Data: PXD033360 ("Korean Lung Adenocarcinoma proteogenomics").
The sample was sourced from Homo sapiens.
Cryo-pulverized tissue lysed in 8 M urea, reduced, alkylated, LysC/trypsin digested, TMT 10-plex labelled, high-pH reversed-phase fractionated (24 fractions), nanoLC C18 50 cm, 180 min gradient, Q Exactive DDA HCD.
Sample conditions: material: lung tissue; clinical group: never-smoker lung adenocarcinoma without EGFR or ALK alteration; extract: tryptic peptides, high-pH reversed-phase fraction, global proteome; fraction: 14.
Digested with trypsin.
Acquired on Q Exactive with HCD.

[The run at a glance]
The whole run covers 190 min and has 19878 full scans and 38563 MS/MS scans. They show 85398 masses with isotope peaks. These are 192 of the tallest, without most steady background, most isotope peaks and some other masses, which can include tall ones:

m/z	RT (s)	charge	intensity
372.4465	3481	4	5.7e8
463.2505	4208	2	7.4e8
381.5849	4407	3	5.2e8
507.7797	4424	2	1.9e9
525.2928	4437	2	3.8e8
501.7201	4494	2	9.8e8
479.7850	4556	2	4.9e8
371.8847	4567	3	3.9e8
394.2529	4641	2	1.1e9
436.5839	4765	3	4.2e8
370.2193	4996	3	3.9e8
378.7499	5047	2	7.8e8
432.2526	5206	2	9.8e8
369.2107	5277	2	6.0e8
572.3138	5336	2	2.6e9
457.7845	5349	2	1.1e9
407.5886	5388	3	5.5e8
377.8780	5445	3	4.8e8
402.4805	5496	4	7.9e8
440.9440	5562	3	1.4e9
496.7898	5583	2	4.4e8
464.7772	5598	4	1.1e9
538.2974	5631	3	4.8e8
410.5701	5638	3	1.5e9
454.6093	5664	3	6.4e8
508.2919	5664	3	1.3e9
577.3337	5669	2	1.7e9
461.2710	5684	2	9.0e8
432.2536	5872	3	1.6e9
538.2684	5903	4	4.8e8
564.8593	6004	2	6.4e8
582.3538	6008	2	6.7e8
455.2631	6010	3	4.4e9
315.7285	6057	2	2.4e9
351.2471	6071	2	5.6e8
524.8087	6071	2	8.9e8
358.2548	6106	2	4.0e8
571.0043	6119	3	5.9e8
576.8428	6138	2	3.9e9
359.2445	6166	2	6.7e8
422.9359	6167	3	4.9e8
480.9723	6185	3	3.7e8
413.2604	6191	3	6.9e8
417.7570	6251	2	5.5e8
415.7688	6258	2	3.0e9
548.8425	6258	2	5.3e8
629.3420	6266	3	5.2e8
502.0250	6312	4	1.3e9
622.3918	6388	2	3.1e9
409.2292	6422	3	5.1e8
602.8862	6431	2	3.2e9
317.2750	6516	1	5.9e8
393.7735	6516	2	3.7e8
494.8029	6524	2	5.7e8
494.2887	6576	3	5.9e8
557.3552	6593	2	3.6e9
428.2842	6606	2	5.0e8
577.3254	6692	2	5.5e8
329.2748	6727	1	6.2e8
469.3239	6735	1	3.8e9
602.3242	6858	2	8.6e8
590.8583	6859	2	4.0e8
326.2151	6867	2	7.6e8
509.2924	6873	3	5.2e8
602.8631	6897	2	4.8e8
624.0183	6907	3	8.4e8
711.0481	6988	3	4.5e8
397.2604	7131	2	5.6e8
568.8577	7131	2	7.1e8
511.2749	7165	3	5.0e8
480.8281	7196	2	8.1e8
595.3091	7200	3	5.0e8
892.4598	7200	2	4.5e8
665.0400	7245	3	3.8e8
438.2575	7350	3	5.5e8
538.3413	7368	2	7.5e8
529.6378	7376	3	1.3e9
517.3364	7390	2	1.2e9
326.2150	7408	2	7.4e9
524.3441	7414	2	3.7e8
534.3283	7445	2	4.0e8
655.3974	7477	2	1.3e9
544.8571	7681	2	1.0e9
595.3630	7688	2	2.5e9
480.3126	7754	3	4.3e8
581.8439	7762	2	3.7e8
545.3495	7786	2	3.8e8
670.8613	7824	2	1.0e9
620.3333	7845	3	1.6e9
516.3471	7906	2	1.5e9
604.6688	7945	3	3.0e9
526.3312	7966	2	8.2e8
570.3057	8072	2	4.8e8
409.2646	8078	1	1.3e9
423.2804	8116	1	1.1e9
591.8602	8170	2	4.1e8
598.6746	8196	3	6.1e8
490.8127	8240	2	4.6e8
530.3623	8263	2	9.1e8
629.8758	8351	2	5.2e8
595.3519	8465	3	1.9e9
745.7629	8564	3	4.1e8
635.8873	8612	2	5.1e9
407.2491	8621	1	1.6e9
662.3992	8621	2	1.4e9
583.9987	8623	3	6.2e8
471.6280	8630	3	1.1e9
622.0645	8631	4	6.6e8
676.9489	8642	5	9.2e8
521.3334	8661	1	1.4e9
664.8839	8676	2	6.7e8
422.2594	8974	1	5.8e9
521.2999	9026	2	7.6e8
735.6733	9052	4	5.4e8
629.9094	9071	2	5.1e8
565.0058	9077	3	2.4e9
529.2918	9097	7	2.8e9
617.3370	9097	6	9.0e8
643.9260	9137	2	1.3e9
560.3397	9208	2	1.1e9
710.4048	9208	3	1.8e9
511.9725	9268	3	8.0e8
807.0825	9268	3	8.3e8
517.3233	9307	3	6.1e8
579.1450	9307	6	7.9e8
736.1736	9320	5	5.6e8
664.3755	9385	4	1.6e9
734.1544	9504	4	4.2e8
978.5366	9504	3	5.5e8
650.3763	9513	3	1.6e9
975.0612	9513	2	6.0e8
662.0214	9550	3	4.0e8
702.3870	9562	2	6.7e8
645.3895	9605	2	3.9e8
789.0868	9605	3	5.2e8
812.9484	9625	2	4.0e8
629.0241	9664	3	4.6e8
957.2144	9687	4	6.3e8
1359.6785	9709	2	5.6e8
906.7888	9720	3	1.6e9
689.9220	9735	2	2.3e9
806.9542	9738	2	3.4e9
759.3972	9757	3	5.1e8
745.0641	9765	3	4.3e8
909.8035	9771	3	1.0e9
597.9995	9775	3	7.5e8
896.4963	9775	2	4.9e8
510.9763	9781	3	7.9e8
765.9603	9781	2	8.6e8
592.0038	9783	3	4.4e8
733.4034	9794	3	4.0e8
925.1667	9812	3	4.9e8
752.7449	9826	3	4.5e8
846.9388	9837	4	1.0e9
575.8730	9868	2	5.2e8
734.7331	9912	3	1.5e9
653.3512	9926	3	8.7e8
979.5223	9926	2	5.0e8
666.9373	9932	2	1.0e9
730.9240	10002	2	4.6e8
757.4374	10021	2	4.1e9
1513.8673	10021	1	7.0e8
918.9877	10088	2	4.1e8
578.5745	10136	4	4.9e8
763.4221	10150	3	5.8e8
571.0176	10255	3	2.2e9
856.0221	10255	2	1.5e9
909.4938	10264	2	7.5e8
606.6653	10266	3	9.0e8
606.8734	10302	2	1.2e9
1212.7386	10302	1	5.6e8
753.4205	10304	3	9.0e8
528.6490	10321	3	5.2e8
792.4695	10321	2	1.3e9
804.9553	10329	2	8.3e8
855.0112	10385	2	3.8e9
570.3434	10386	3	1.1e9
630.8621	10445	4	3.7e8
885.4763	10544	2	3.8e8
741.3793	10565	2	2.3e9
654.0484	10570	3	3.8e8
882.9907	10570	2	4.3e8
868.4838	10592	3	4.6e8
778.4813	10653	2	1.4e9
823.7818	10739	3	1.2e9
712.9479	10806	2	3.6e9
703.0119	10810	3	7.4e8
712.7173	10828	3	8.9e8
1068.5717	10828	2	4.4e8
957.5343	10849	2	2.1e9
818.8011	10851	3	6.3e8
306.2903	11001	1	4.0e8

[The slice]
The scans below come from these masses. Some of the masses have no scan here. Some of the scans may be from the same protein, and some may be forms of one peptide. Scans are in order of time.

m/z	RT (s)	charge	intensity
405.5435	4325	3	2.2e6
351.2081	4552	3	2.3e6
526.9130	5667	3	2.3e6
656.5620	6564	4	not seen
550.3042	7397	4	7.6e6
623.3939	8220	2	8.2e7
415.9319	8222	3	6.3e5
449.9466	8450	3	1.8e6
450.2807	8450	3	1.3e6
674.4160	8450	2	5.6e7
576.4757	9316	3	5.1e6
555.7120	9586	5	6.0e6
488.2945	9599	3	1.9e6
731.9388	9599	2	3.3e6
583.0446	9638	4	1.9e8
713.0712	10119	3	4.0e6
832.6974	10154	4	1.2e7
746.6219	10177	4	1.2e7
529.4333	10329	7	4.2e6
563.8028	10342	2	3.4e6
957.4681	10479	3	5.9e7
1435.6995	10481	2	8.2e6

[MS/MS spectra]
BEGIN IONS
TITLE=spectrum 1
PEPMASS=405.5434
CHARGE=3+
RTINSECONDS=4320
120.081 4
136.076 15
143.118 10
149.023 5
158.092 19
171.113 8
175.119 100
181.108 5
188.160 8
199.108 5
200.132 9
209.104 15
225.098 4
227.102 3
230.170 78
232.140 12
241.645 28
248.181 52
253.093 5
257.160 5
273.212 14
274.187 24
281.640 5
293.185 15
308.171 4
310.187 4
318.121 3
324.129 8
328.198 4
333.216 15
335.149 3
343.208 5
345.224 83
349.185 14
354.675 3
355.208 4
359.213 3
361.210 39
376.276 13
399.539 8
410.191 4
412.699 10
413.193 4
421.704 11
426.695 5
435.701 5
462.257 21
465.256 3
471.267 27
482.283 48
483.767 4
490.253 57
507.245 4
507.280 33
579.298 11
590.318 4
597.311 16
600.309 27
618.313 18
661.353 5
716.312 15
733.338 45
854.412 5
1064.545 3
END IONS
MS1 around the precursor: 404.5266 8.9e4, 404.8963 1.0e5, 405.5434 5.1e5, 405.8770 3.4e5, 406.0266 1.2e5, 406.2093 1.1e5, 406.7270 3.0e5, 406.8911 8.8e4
Fragment matches:
| m/z | ion |
|---|---|
| 175.12 | y1 +R |
| 274.19 | y2 +V |
| 345.22 | y3 +A |
| 482.28 | y4 +H |
| 241.65 | y4++ |
| 597.31 | y5 +D |
| 854.41 | y7 +EQ |
| 361.21 | b1 +[+229.1629]-M |
| 490.25 | b2 +E |
| 618.31 | b3 +Q |
| 733.34 | b4 +D |
| 435.70 | b5++ +H |
| 158.09 | y1-NH3 |
| 257.16 | y2-NH3 |
| 328.20 | y3-NH3 |
| 465.26 | y4-NH3 |
| 579.30 | y5-H2O |
| 354.68 | y6-NH3++ |
| 716.31 | b4-NH3 |
| 426.70 | b5-H2O++ |
| 333.22 | a1 |
| 462.26 | a2 |
| 590.32 | a3 |
| 399.54 | parent-H2O+++ |
| 143.12 | internal AV-CO |
| 171.11 | internal AV |
| 181.11 | internal HA-CO |
| 209.10 | internal HA |
| 225.10 | internal DH-CO |
| 253.09 | internal DH |
| 308.17 | internal HAV |
| 324.13 | internal DHA |
| 230.17 | cleaved tag |
Peptide call: [+229.1629]-MEQDHAVR - secure, 99%
Source protein: Serine/threonine-protein kinase 10 (STK10, O94804)

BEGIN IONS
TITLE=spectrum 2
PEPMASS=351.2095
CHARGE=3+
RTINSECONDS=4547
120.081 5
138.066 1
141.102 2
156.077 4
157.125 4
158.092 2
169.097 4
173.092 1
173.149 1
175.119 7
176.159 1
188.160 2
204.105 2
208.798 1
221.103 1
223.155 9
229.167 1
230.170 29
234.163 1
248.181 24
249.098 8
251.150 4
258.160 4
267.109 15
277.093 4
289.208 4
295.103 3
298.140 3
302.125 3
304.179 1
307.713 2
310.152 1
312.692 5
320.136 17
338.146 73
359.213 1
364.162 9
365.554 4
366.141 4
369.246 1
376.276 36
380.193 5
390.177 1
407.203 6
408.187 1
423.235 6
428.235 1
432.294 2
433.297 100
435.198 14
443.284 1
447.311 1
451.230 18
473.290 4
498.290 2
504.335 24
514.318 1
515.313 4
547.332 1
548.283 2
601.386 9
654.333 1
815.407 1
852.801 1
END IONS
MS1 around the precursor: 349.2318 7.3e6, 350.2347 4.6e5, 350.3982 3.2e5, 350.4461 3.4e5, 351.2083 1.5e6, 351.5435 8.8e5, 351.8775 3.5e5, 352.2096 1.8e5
Fragment matches:
| m/z | ion |
|---|---|
| 376.28 | y1 +K[+229.1629] |
| 433.30 | y2 +G |
| 504.34 | y3 +A |
| 601.39 | y4 +P |
| 338.15 | b3 +AEH |
| 451.23 | b4 +I |
| 548.28 | b5 +P |
| 320.14 | b3-H2O |
| 173.09 | a2 |
| 310.15 | a3 |
| 423.24 | a4 |
| 141.10 | internal PA-CO |
| 169.10 | internal PA |
| 223.16 | internal HI-CO |
| 249.10 | internal EH-H2O |
| 251.15 | internal HI |
| 267.11 | internal EH |
| 380.19 | internal EHI |
| 230.17 | cleaved tag |
Peptide call: AEHIPAGK[+229.1629] - probable, 95%
Source protein: PDZ and LIM domain protein 5 (PDLIM5, Q96HC4)

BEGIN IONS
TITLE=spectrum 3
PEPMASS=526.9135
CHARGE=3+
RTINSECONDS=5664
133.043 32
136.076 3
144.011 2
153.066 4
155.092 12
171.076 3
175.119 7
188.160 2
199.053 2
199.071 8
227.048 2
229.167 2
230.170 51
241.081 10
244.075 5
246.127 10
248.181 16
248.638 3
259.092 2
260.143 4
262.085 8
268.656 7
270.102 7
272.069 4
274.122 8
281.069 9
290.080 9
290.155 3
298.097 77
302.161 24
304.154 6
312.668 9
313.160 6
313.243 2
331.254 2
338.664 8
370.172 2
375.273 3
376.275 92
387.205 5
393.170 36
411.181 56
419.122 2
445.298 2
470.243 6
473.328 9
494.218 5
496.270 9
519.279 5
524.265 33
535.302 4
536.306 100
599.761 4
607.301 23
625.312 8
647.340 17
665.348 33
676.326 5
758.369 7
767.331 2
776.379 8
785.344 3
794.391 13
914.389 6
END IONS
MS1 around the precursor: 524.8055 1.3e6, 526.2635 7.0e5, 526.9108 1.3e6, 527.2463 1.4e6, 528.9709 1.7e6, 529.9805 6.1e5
Fragment matches:
| m/z | ion |
|---|---|
| 376.28 | y1 +K[+229.1629] |
| 536.31 | y2 +C[+57.0215] |
| 268.66 | y2++ |
| 665.35 | y3 +E |
| 794.39 | y4 +E |
| 298.10 | b2 +HC[+57.0215] |
| 411.18 | b3 +L |
| 524.27 | b4 +L |
| 625.31 | b5 +T |
| 313.16 | b5++ |
| 785.34 | b6 +C[+57.0215] |
| 914.39 | b7 +E |
| 519.28 | y2-NH3 |
| 260.14 | y2-NH3++ |
| 647.34 | y3-H2O |
| 776.38 | y4-H2O |
| 607.30 | b5-H2O |
| 304.15 | b5-H2O++ |
| 767.33 | b6-H2O |
| 270.10 | a2 |
| 496.27 | a4 |
| 241.08 | internal EE-H2O |
| 244.08 | internal TC[+57.0215]-H2O |
| 246.13 | internal C[+57.0215]L-CO |
| 259.09 | internal EE |
| 262.09 | internal TC[+57.0215] |
| 272.07 | internal C[+57.0215]E-H2O |
| 274.12 | internal C[+57.0215]L |
| 290.08 | internal C[+57.0215]E |
| 387.21 | internal C[+57.0215]LL |
| 419.12 | internal C[+57.0215]EE |
| 133.04 | imm(C(cam)) |
| 230.17 | cleaved tag |
Peptide call: HC[+57.0215]LLTC[+57.0215]EEC[+57.0215]K[+229.1629] - secure, 99%
Source protein: OCIA domain-containing protein 2 (OCIAD2, Q56VL3)

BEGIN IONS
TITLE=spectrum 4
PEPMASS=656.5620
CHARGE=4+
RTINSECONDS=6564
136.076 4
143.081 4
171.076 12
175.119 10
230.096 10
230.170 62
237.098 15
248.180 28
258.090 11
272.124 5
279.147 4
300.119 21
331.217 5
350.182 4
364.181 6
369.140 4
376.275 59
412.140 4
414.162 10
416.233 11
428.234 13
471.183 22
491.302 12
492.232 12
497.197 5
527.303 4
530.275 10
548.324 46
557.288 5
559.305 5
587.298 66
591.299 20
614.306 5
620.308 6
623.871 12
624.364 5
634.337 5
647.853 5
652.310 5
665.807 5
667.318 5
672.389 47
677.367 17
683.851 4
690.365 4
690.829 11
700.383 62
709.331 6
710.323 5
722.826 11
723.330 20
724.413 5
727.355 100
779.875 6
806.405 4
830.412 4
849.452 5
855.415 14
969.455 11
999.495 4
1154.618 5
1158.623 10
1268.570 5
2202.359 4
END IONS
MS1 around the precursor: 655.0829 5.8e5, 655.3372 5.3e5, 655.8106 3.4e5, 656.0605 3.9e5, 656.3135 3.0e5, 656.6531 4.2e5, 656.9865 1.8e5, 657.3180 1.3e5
Fragment matches:
| m/z | ion |
|---|---|
| 376.28 | y1 +K[+229.1629] |
| 491.30 | y2 +D |
| 548.32 | y3 +G |
| 677.37 | y4 +E |
| 806.41 | y5 +E |
| 492.23 | b2 +[+229.1629]-M[+15.9949]D |
| 591.30 | b3 +V |
| 690.37 | b4 +V |
| 665.81 | b10++ |
| 722.83 | b11++ +N |
| 428.23 | b2-CH4SO |
| 527.30 | b3-CH4SO |
| 412.14 | internal C[+57.0215]HN |
| 230.17 | cleaved tag |
| 723.33 | b11++ 13C |
Peptide call: [+229.1629]-M[+15.9949]DVVGTGQC[+57.0215]HNIPC[+57.0215]EEGDK[+229.1629] as its M+3 isotope - probable, 95%
Source protein: Gamma-interferon-inducible protein 16 (IFI16, Q16666)

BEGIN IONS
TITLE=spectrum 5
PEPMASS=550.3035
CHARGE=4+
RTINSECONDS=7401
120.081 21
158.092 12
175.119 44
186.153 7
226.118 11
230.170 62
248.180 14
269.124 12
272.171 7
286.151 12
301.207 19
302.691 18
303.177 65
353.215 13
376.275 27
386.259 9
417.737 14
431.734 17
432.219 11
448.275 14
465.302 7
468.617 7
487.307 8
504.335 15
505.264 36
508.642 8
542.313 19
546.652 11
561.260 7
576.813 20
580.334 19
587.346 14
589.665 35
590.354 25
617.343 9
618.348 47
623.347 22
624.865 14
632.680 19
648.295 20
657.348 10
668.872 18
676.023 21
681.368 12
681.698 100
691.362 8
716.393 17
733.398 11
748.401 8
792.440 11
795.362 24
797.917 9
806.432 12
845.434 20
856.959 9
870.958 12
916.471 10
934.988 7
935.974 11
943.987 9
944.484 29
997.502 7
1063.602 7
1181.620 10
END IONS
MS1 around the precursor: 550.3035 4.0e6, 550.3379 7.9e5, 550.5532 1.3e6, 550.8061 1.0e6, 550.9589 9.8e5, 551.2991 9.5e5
Fragment matches:
| m/z | ion |
|---|---|
| 175.12 | y1 +R |
| 303.18 | y2 +Q |
| 432.22 | y3 +E |
| 561.26 | y4 +E |
| 648.30 | y5 +S |
| 795.36 | y6 +F |
| 576.81 | y7++ +K[+229.1629] |
| 668.87 | y9++ +AI |
| 733.40 | y10++ +E |
| 797.92 | y11++ +E |
| 301.21 | b1 +[+229.1629]-A |
| 448.28 | b2 +F |
| 302.69 | b3++ +R |
| 431.73 | b5++ +EE |
| 468.62 | b8+++ +AIK[+229.1629] |
| 546.65 | b10+++ +FS |
| 589.67 | b11+++ +E |
| 632.68 | b12+++ +E |
| 158.09 | y1-NH3 |
| 286.15 | y2-NH3 |
| 587.35 | b3-NH3 |
| 716.39 | b4-NH3 |
| 845.43 | b5-NH3 |
| 916.47 | b6-NH3 |
| 120.08 | imm(F) |
| 230.17 | cleaved tag |
Peptide call: [+229.1629]-AFREEAIK[+229.1629]FSEEQR - secure, 99%
Source protein: X-ray repair cross-complementing protein 5 (XRCC5, P13010)

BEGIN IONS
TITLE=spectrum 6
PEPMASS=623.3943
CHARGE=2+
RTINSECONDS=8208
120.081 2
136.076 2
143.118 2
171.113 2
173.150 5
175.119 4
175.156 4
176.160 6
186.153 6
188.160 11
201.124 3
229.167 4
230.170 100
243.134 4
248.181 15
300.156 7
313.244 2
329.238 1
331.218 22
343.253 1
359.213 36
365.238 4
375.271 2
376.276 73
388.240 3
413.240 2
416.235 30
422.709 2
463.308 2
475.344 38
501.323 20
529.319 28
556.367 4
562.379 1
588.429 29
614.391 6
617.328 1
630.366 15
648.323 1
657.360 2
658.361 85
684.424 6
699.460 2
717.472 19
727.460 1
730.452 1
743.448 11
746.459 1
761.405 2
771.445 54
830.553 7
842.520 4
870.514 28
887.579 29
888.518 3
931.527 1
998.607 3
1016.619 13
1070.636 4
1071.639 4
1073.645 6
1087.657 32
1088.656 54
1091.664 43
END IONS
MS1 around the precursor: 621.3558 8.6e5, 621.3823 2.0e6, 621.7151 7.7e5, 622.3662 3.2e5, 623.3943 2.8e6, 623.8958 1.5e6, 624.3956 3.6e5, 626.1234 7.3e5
Fragment matches:
| m/z | ion |
|---|---|
| 376.28 | y1 +K[+229.1629] |
| 475.34 | y2 +V |
| 588.43 | y3 +I |
| 717.47 | y4 +E |
| 830.55 | y5 +L |
| 887.58 | y6 +G |
| 359.21 | b1 +[+229.1629]-E |
| 416.24 | b2 +G |
| 529.32 | b3 +L |
| 658.36 | b4 +E |
| 771.45 | b5 +I |
| 870.51 | b6 +V |
| 699.46 | y4-H2O |
| 331.22 | a1 |
| 388.24 | a2 |
| 501.32 | a3 |
| 630.37 | a4 |
| 743.45 | a5 |
| 842.52 | a6 |
| 614.39 | parent-H2O++ |
| 143.12 | internal GL-CO |
| 171.11 | internal GL |
| 243.13 | internal LE |
| 300.16 | internal GLE |
| 413.24 | internal GLEI |
| 230.17 | cleaved tag |
Peptide call: [+229.1629]-EGLEIVK[+229.1629] - secure, 99%
Source protein: X-ray repair cross-complementing protein 5 (XRCC5, P13010)

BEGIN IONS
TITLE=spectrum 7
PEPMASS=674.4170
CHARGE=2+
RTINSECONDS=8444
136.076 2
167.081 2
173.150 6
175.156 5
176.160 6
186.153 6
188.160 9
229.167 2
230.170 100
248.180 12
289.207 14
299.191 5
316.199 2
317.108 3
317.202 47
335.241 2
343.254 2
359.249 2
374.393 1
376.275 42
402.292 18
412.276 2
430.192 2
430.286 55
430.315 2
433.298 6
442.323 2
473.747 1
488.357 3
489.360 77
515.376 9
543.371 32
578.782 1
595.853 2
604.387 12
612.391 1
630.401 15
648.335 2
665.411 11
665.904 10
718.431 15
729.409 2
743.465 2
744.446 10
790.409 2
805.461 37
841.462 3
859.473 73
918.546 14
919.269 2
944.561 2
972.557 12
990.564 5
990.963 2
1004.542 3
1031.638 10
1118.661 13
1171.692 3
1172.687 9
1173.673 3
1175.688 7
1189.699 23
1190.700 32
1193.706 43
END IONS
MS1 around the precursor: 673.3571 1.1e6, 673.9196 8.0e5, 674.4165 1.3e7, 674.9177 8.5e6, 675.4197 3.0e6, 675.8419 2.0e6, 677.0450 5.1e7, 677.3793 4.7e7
Fragment matches:
| m/z | ion |
|---|---|
| 376.28 | y1 +K[+229.1629] |
| 489.36 | y2 +L |
| 604.39 | y3 +D |
| 718.43 | y4 +N |
| 805.46 | y5 +S |
| 918.55 | y6 +L |
| 1031.64 | y7 +L |
| 317.20 | b1 +[+229.1629]-S |
| 430.29 | b2 +L |
| 543.37 | b3 +L |
| 630.40 | b4 +S |
| 744.45 | b5 +N |
| 859.47 | b6 +D |
| 972.56 | b7 +L |
| 359.25 | y1-NH3 |
| 412.28 | b2-H2O |
| 612.39 | b4-H2O |
| 841.46 | b6-H2O |
| 289.21 | a1 |
| 402.29 | a2 |
| 515.38 | a3 |
| 944.56 | a7 |
| 665.41 | parent-H2O++ |
| 665.90 | parent-NH3++ |
| 317.11 | internal SND |
| 430.19 | internal LSND |
| 230.17 | cleaved tag |
Peptide call: [+229.1629]-SLLSNDLK[+229.1629] - secure, 99%
Source protein: Gamma-interferon-inducible protein 16 (IFI16, Q16666) (or a close relative)

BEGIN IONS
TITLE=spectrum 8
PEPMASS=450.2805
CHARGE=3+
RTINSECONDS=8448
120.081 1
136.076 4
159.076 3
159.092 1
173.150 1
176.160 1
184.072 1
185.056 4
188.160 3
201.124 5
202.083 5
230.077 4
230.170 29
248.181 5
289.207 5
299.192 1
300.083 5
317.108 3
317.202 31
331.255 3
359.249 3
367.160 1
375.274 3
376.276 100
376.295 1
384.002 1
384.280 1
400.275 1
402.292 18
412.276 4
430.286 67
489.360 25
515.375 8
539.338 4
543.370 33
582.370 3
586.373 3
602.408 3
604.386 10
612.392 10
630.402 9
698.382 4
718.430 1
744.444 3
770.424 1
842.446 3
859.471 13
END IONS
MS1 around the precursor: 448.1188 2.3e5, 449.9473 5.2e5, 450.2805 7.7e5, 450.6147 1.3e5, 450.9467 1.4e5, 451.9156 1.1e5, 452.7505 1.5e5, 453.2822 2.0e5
Fragment matches:
| m/z | ion |
|---|---|
| 376.28 | y1 +K[+229.1629] |
| 489.36 | y2 +L |
| 604.39 | y3 +D |
| 718.43 | y4 +N |
| 317.20 | b1 +[+229.1629]-S |
| 430.29 | b2 +L |
| 543.37 | b3 +L |
| 630.40 | b4 +S |
| 744.44 | b5 +N |
| 859.47 | b6 +D |
| 359.25 | y1-NH3 |
| 586.37 | y3-H2O |
| 412.28 | b2-H2O |
| 612.39 | b4-H2O |
| 842.45 | b6-NH3 |
| 289.21 | a1 |
| 402.29 | a2 |
| 515.38 | a3 |
| 602.41 | a4 |
| 184.07 | internal SN-H2O |
| 201.12 | internal LS |
| 202.08 | internal SN |
| 230.08 | internal ND |
| 317.11 | internal SND |
| 230.17 | cleaved tag |
Peptide call: [+229.1629]-SLLSNDLK[+229.1629] as its M+1 isotope - secure, 99%
Source protein: Gamma-interferon-inducible protein 16 (IFI16, Q16666) (or a close relative)

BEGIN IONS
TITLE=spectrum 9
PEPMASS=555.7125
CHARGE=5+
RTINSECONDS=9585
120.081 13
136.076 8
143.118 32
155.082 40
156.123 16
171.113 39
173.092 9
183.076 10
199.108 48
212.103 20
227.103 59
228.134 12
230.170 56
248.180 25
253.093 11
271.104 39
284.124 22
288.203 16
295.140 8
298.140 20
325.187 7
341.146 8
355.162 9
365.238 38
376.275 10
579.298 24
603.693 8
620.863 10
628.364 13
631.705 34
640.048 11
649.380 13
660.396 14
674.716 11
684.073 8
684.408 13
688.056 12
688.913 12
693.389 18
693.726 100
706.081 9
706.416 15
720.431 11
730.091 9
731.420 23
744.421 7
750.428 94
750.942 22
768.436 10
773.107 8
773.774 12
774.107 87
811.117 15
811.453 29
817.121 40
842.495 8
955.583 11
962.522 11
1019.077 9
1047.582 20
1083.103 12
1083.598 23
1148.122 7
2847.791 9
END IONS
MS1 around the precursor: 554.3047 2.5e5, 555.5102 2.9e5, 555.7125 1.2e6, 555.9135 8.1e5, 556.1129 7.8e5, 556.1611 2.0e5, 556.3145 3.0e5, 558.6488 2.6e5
Fragment matches:
| m/z | ion |
|---|---|
| 271.10 | y2 +HD |
| 628.36 | y3 +K[+229.1629] |
| 842.50 | y5 +TL |
| 955.58 | y6 +L |
| 620.86 | y8++ +ER |
| 750.94 | y10++ +LF |
| 811.45 | b7 |
| 253.09 | y2-H2O |
| 120.08 | imm(F) |
| 136.08 | imm(Y) |
| 230.17 | cleaved tag |
Peptide call: [+229.1629]-LGGPEAGLGEYLFERLTLK[+229.1629]HD as its M+1 isotope - probable, 90%
Source protein: Ferritin light chain (FTL, P02792)

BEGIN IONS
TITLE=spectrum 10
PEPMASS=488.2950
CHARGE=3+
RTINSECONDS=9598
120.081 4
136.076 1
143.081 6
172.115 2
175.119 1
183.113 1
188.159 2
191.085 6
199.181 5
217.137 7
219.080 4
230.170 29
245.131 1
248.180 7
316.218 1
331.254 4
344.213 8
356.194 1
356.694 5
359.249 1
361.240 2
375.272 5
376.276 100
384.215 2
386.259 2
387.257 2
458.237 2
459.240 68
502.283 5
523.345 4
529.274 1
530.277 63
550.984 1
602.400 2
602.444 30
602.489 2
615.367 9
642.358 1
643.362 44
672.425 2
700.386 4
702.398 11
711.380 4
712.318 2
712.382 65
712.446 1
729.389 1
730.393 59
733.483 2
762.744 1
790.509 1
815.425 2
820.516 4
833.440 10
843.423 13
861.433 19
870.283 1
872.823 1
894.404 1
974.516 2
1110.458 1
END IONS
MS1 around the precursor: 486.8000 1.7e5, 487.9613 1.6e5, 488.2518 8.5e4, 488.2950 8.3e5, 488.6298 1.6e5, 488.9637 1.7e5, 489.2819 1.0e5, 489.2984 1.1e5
Fragment matches:
| m/z | ion |
|---|---|
| 376.28 | y1 +K[+229.1629] |
| 602.44 | y3 +II |
| 733.48 | y4 +M |
| 820.52 | y5 +S |
| 344.21 | b1 +[+229.1629]-N |
| 459.24 | b2 +D |
| 530.28 | b3 +A |
| 643.36 | b4 +L |
| 730.39 | b5 +S |
| 861.43 | b6 +M |
| 974.52 | b7 +I |
| 359.25 | y1-NH3 |
| 712.38 | b5-H2O |
| 843.42 | b6-H2O |
| 316.22 | a1 |
| 502.28 | a3 |
| 615.37 | a4 |
| 702.40 | a5 |
| 833.44 | a6 |
| 191.09 | internal SM-CO |
| 217.14 | internal MI-CO |
| 219.08 | internal SM |
| 245.13 | internal MI |
| 230.17 | cleaved tag |
Peptide call: [+229.1629]-NDALSMIIK[+229.1629] - secure, 99%
Source protein: Ubiquitin carboxyl-terminal hydrolase 9X (USP9X, Q93008) (or a close relative)

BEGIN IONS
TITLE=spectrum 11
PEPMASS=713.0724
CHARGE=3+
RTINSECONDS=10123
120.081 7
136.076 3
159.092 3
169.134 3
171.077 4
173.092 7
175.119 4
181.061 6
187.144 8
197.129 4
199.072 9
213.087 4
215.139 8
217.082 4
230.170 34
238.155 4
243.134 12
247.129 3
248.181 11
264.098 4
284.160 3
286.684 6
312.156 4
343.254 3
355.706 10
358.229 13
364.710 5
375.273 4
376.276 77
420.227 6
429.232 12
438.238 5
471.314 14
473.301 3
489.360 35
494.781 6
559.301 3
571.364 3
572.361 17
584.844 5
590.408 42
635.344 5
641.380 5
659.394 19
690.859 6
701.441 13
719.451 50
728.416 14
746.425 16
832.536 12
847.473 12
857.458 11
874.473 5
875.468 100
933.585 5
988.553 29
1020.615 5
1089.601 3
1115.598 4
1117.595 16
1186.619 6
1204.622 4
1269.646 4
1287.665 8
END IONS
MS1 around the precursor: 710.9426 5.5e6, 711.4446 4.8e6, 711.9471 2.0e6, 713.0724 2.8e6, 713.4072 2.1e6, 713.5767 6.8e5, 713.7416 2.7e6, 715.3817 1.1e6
Fragment matches:
| m/z | ion |
|---|---|
| 376.28 | y1 +K[+229.1629] |
| 489.36 | y2 +L |
| 590.41 | y3 +T |
| 719.45 | y4 +E |
| 832.54 | y5 +L |
| 933.59 | y6 +T |
| 1020.62 | y7 +S |
| 358.23 | b1 +[+229.1629]-Q |
| 471.31 | b2 +L |
| 572.36 | b3 +T |
| 659.39 | b4 +S |
| 746.43 | b5 +S |
| 875.47 | b6 +E |
| 988.55 | b7 +L |
| 1117.60 | b8 +E |
| 1204.62 | b9 +S |
| 701.44 | y4-H2O |
| 641.38 | b4-H2O |
| 728.42 | b5-H2O |
| 857.46 | b6-H2O |
| 1186.62 | b9-H2O |
| 1287.67 | b10-H2O |
| 847.47 | a6 |
| 1089.60 | a8 |
| 187.14 | internal LT-CO |
| 197.13 | internal LT-H2O |
| 199.07 | internal SE-H2O |
| 215.14 | internal LT |
| 217.08 | internal SE |
| 243.13 | internal EL |
| 230.17 | cleaved tag |
Peptide call: [+229.1629]-QLTSSELESTLETLK[+229.1629] - secure, 99%
Source protein: Leucine-rich PPR motif-containing protein, mitochondrial (LRPPRC, P42704)

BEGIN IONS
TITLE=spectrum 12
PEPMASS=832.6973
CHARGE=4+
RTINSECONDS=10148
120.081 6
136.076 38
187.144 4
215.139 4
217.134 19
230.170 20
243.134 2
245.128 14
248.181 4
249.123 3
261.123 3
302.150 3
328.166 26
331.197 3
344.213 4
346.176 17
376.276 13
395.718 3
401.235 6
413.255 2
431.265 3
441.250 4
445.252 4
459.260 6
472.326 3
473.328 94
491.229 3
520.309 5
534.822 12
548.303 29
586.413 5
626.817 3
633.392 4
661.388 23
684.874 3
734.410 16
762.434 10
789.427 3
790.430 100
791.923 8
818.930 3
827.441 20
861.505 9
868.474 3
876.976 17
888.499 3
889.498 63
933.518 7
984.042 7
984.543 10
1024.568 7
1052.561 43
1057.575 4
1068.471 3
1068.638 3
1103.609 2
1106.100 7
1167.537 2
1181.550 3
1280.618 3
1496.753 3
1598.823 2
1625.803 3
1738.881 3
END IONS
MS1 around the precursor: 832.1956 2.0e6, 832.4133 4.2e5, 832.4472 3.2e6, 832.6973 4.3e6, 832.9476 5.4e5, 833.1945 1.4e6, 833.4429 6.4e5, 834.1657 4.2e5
Fragment matches:
| m/z | ion |
|---|---|
| 376.28 | y1 +K[+229.1629] |
| 473.33 | y2 +P |
| 586.41 | y3 +I |
| 344.21 | b1 +[+229.1629]-N |
| 401.24 | b2 +G |
| 548.30 | b3 +F |
| 661.39 | b4 +L |
| 790.43 | b5 +E |
| 889.50 | b6 +V |
| 1052.56 | b7 +Y |
| 1068.64 | y7-CH4SO |
| 520.31 | a3 |
| 633.39 | a4 |
| 762.43 | a5 |
| 861.51 | a6 |
| 1024.57 | a7 |
| 187.14 | internal TL-CO |
| 215.14 | internal TL |
| 217.13 | internal PF-CO |
| 243.13 | internal LE |
| 245.13 | internal PF |
| 249.12 | internal FT |
| 261.12 | internal YP |
| 328.17 | internal PFT-H2O |
| 346.18 | internal PFT |
| 459.26 | internal PFTL |
| 120.08 | imm(F) |
| 136.08 | imm(Y) |
| 230.17 | cleaved tag |
Peptide call: [+229.1629]-NGFLEVYPFTLVADVNADRNM[+15.9949]EIPK[+229.1629] as its M+1 isotope - favoured, 80% / [+229.1629]-NGFLEVYP[+15.9949]FTLVADVNADRNMEIPK[+229.1629] as its M+1 isotope - outside chance, 5% / other - outside chance, 15%
Source protein: Gamma-interferon-inducible protein 16 (IFI16, Q16666)

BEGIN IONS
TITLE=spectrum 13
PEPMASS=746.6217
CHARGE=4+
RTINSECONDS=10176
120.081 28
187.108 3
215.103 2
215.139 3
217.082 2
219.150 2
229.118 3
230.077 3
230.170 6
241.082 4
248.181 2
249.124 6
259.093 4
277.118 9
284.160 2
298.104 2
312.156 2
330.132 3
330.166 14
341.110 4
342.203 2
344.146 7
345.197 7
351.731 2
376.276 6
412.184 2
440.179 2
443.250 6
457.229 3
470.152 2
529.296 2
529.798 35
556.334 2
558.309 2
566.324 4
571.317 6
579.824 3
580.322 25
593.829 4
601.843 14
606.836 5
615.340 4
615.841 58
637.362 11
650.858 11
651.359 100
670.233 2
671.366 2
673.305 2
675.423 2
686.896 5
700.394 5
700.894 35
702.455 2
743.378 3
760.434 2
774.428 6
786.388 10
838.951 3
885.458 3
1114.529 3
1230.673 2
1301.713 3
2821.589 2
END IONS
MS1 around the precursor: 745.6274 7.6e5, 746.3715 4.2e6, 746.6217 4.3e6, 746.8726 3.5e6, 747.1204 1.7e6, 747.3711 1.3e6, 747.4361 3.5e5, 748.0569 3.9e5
Fragment matches:
| m/z | ion |
|---|---|
| 345.20 | b1 +[+229.1629]-D |
| 702.46 | b2 +K[+229.1629] |
| 351.73 | b2++ |
| 529.80 | b6++ |
| 580.32 | b7++ +T |
| 1230.67 | b8 +A |
| 615.84 | b8++ |
| 1301.71 | b9 +A |
| 651.36 | b9++ |
| 700.89 | b10++ +V |
| 774.43 | b11++ +F |
| 838.95 | b12++ +E |
| 215.14 | y2-CH4SO |
| 330.17 | y3-CH4SO |
| 443.25 | y4-CH4SO |
| 556.33 | y5-CH4SO |
| 671.37 | y6-CH4SO |
| 786.39 | y7-CH4SO |
| 885.46 | y8-CH4SO |
| 1114.53 | y11-CH4SO |
| 571.32 | b7-H2O++ |
| 606.84 | b8-H2O++ |
| 187.11 | internal DV-CO |
| 215.10 | internal DV |
| 217.08 | internal DT |
| 229.12 | internal DL |
| 230.08 | internal GGD |
| 241.08 | internal EE-H2O |
| 249.12 | internal FE-CO |
| 259.09 | internal EE |
| 277.12 | internal FE |
| 330.13 | internal DVD |
| 342.20 | internal DLL |
| 344.15 | internal DDL |
| 457.23 | internal DDLL |
| 120.08 | imm(F) |
| 230.17 | cleaved tag |
Peptide call: [+229.1629]-DK[+229.1629]PSGDTAAVFEEGGDVDDLLDM[+15.9949]I - probable, 90%
Source protein: X-ray repair cross-complementing protein 5 (XRCC5, P13010)

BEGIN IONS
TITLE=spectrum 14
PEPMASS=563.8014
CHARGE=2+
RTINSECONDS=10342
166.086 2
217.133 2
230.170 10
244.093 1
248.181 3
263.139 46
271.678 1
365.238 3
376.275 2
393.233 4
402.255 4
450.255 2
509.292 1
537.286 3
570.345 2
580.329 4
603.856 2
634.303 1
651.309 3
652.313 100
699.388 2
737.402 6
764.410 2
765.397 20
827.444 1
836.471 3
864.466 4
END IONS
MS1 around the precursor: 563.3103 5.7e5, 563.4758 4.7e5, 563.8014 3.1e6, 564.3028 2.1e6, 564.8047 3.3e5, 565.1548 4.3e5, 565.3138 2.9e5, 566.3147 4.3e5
Fragment matches:
| m/z | ion |
|---|---|
| 166.09 | y1 +F |
| 263.14 | y2 +P |
| 393.23 | b1 +[+229.1629]-Y |
| 450.26 | b2 +G |
| 537.29 | b3 +S |
| 652.31 | b4 +D |
| 765.40 | b5 +I |
| 864.47 | b6 +V |
| 634.30 | b4-H2O |
| 365.24 | a1 |
| 509.29 | a3 |
| 737.40 | a5 |
| 836.47 | a6 |
| 230.17 | cleaved tag |
Peptide call: [+229.1629]-YGSDIVPF - secure, 99%
Source protein: X-ray repair cross-complementing protein 5 (XRCC5, P13010)

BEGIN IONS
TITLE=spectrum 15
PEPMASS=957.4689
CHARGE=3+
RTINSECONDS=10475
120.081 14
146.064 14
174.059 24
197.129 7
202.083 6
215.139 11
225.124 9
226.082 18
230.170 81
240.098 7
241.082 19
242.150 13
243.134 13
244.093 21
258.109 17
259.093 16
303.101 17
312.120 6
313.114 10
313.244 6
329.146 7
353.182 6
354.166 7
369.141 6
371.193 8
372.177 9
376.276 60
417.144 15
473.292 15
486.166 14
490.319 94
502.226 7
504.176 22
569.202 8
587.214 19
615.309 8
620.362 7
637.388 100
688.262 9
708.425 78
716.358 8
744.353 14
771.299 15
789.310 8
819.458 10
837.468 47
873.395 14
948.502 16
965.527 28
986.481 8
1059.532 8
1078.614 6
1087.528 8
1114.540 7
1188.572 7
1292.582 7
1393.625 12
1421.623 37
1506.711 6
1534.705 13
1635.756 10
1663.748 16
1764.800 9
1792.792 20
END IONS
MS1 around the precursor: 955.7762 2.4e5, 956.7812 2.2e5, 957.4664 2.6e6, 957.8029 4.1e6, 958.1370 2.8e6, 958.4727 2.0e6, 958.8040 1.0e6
Fragment matches:
| m/z | ion |
|---|---|
| 376.28 | y1 +K[+229.1629] |
| 490.32 | y2 +N |
| 637.39 | y3 +F |
| 708.43 | y4 +A |
| 837.47 | y5 +E |
| 965.53 | y6 +Q |
| 1078.61 | y7 +L |
| 174.06 | b1 +[+42.0106]-M |
| 303.10 | b2 +E |
| 417.14 | b3 +N |
| 504.18 | b4 +S |
| 1292.58 | b11 |
| 1421.62 | b12 +E |
| 1534.71 | b13 +L |
| 1663.75 | b14 +E |
| 1792.79 | b15 +E |
| 473.29 | y2-NH3 |
| 620.36 | y3-NH3 |
| 819.46 | y5-H2O |
| 948.50 | y6-NH3 |
| 486.17 | b4-H2O |
| 587.21 | b5-H2O |
| 688.26 | b6-H2O |
| 789.31 | b7-H2O |
| 146.06 | a1 |
| 1393.63 | a12 |
| 1506.71 | a13 |
| 1635.76 | a14 |
| 1764.80 | a15 |
| 197.13 | internal TI-H2O |
| 202.08 | internal NS |
| 215.14 | internal TI |
| 225.12 | internal EL-H2O |
| 226.08 | internal EN-H2O |
| 240.10 | internal QE-H2O |
| 241.08 | internal EE-H2O |
| 242.15 | internal LQ |
| 243.13 | internal EL |
| 244.09 | internal EN |
| 258.11 | internal QE |
| 259.09 | internal EE |
| 329.15 | internal QEA |
| 353.18 | internal ELQ-H2O |
| 354.17 | internal EEL-H2O |
| 371.19 | internal ELQ |
| 372.18 | internal EEL |
| 502.23 | internal SREE |
| 120.08 | imm(F) |
| 230.17 | cleaved tag |
Peptide call: [+42.0106]-MENSTTTISREELEELQEAFNK[+229.1629] - secure, 99%
Source protein: Plastin-1 (PLS1, Q14651)

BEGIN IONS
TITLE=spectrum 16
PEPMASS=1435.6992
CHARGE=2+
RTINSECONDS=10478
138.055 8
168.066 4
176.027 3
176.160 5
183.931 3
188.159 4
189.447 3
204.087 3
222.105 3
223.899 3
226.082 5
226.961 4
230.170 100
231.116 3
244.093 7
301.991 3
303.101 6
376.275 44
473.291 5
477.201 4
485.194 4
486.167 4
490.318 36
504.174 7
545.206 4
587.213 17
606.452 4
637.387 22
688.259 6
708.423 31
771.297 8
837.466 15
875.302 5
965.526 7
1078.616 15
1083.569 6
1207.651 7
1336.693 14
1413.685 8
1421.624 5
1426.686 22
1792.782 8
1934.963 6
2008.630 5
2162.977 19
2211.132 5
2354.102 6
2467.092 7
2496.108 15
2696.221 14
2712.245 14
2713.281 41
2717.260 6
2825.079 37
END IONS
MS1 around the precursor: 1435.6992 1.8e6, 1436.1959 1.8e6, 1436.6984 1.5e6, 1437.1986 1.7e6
Same neutral mass as scan 15, at another charge and at about the same time. Shared peaks include scan 15's b15, y1, y2, y3, y4, y5, y6 and y7.
Fragment matches:
| m/z | ion |
|---|---|
| 376.28 | y1 +K[+229.1629] |
| 490.32 | y2 +N |
| 637.39 | y3 +F |
| 708.42 | y4 +A |
| 837.47 | y5 +E |
| 965.53 | y6 +Q |
| 1078.62 | y7 +L |
| 1207.65 | y8 +E |
| 1336.69 | y9 +E |
| 303.10 | b2 +[+42.0106]-ME |
| 504.17 | b4 +NS |
| 1421.62 | b12 |
| 1792.78 | b15 +LEE |
| 2162.98 | b18 +LQE |
| 473.29 | y2-NH3 |
| 486.17 | b4-H2O |
| 587.21 | b5-H2O |
| 688.26 | b6-H2O |
| 1426.69 | parent-H2O++ |
| 226.08 | internal EN-H2O |
| 244.09 | internal EN |
| 230.17 | cleaved tag |
Peptide call: [+42.0106]-MENSTTTISREELEELQEAFNK[+229.1629] - secure, 99%
Source protein: Plastin-1 (PLS1, Q14651)

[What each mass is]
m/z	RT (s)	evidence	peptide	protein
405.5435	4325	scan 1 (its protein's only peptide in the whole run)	[+229.1629]-MEQDHAVR	STK10 (rests on one peptide)
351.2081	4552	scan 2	AEHIPAGK[+229.1629]	PDLIM5
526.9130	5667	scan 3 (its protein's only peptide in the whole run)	HC[+57.0215]LLTC[+57.0215]EEC[+57.0215]K[+229.1629]	OCIAD2 (rests on one peptide)
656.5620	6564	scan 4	[+229.1629]-M[+15.9949]DVVGTGQC[+57.0215]HNIPC[+57.0215]EEGDK[+229.1629] as its M+3 isotope	IFI16
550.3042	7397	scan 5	[+229.1629]-AFREEAIK[+229.1629]FSEEQR	XRCC5
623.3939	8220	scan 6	[+229.1629]-EGLEIVK[+229.1629]	XRCC5
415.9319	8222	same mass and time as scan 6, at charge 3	[+229.1629]-EGLEIVK[+229.1629]	XRCC5
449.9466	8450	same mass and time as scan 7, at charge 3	[+229.1629]-SLLSNDLK[+229.1629]	IFI16 (or a close relative)
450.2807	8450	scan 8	[+229.1629]-SLLSNDLK[+229.1629] as its M+1 isotope	IFI16 (or a close relative)
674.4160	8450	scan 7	[+229.1629]-SLLSNDLK[+229.1629]	IFI16 (or a close relative)
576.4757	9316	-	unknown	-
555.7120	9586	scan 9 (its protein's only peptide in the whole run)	[+229.1629]-LGGPEAGLGEYLFERLTLK[+229.1629]HD as its M+1 isotope	FTL (rests on one peptide)
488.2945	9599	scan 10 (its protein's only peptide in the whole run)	[+229.1629]-NDALSMIIK[+229.1629]	USP9X (or a close relative) (rests on one peptide)
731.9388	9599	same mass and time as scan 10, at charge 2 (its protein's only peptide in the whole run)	[+229.1629]-NDALSMIIK[+229.1629]	USP9X (or a close relative) (rests on one peptide)
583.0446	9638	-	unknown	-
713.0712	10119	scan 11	[+229.1629]-QLTSSELESTLETLK[+229.1629]	LRPPRC
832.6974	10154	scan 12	[+229.1629]-NGFLEVYPFTLVADVNADRNM[+15.9949]EIPK[+229.1629] as its M+1 isotope (site uncertain)	IFI16
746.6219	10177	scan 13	[+229.1629]-DK[+229.1629]PSGDTAAVFEEGGDVDDLLDM[+15.9949]I	XRCC5
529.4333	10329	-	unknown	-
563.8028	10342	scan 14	[+229.1629]-YGSDIVPF	XRCC5
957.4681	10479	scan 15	[+42.0106]-MENSTTTISREELEELQEAFNK[+229.1629]	PLS1
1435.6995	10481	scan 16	[+42.0106]-MENSTTTISREELEELQEAFNK[+229.1629]	PLS1

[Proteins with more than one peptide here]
- Scans 4, 7, 8 and 12: 3 peptides of Gamma-interferon-inducible protein 16 (IFI16, Q16666). These scans cover residues 27-34, 343-361 and 639-663 of its 785 residues. 1 of the peptides could also come from a close relative.
- Scans 5, 6, 13 and 14: 4 peptides of X-ray repair cross-complementing protein 5 (XRCC5, P13010). These scans cover residues 203-209, 316-323, 641-654 and 709-732 of its 732 residues.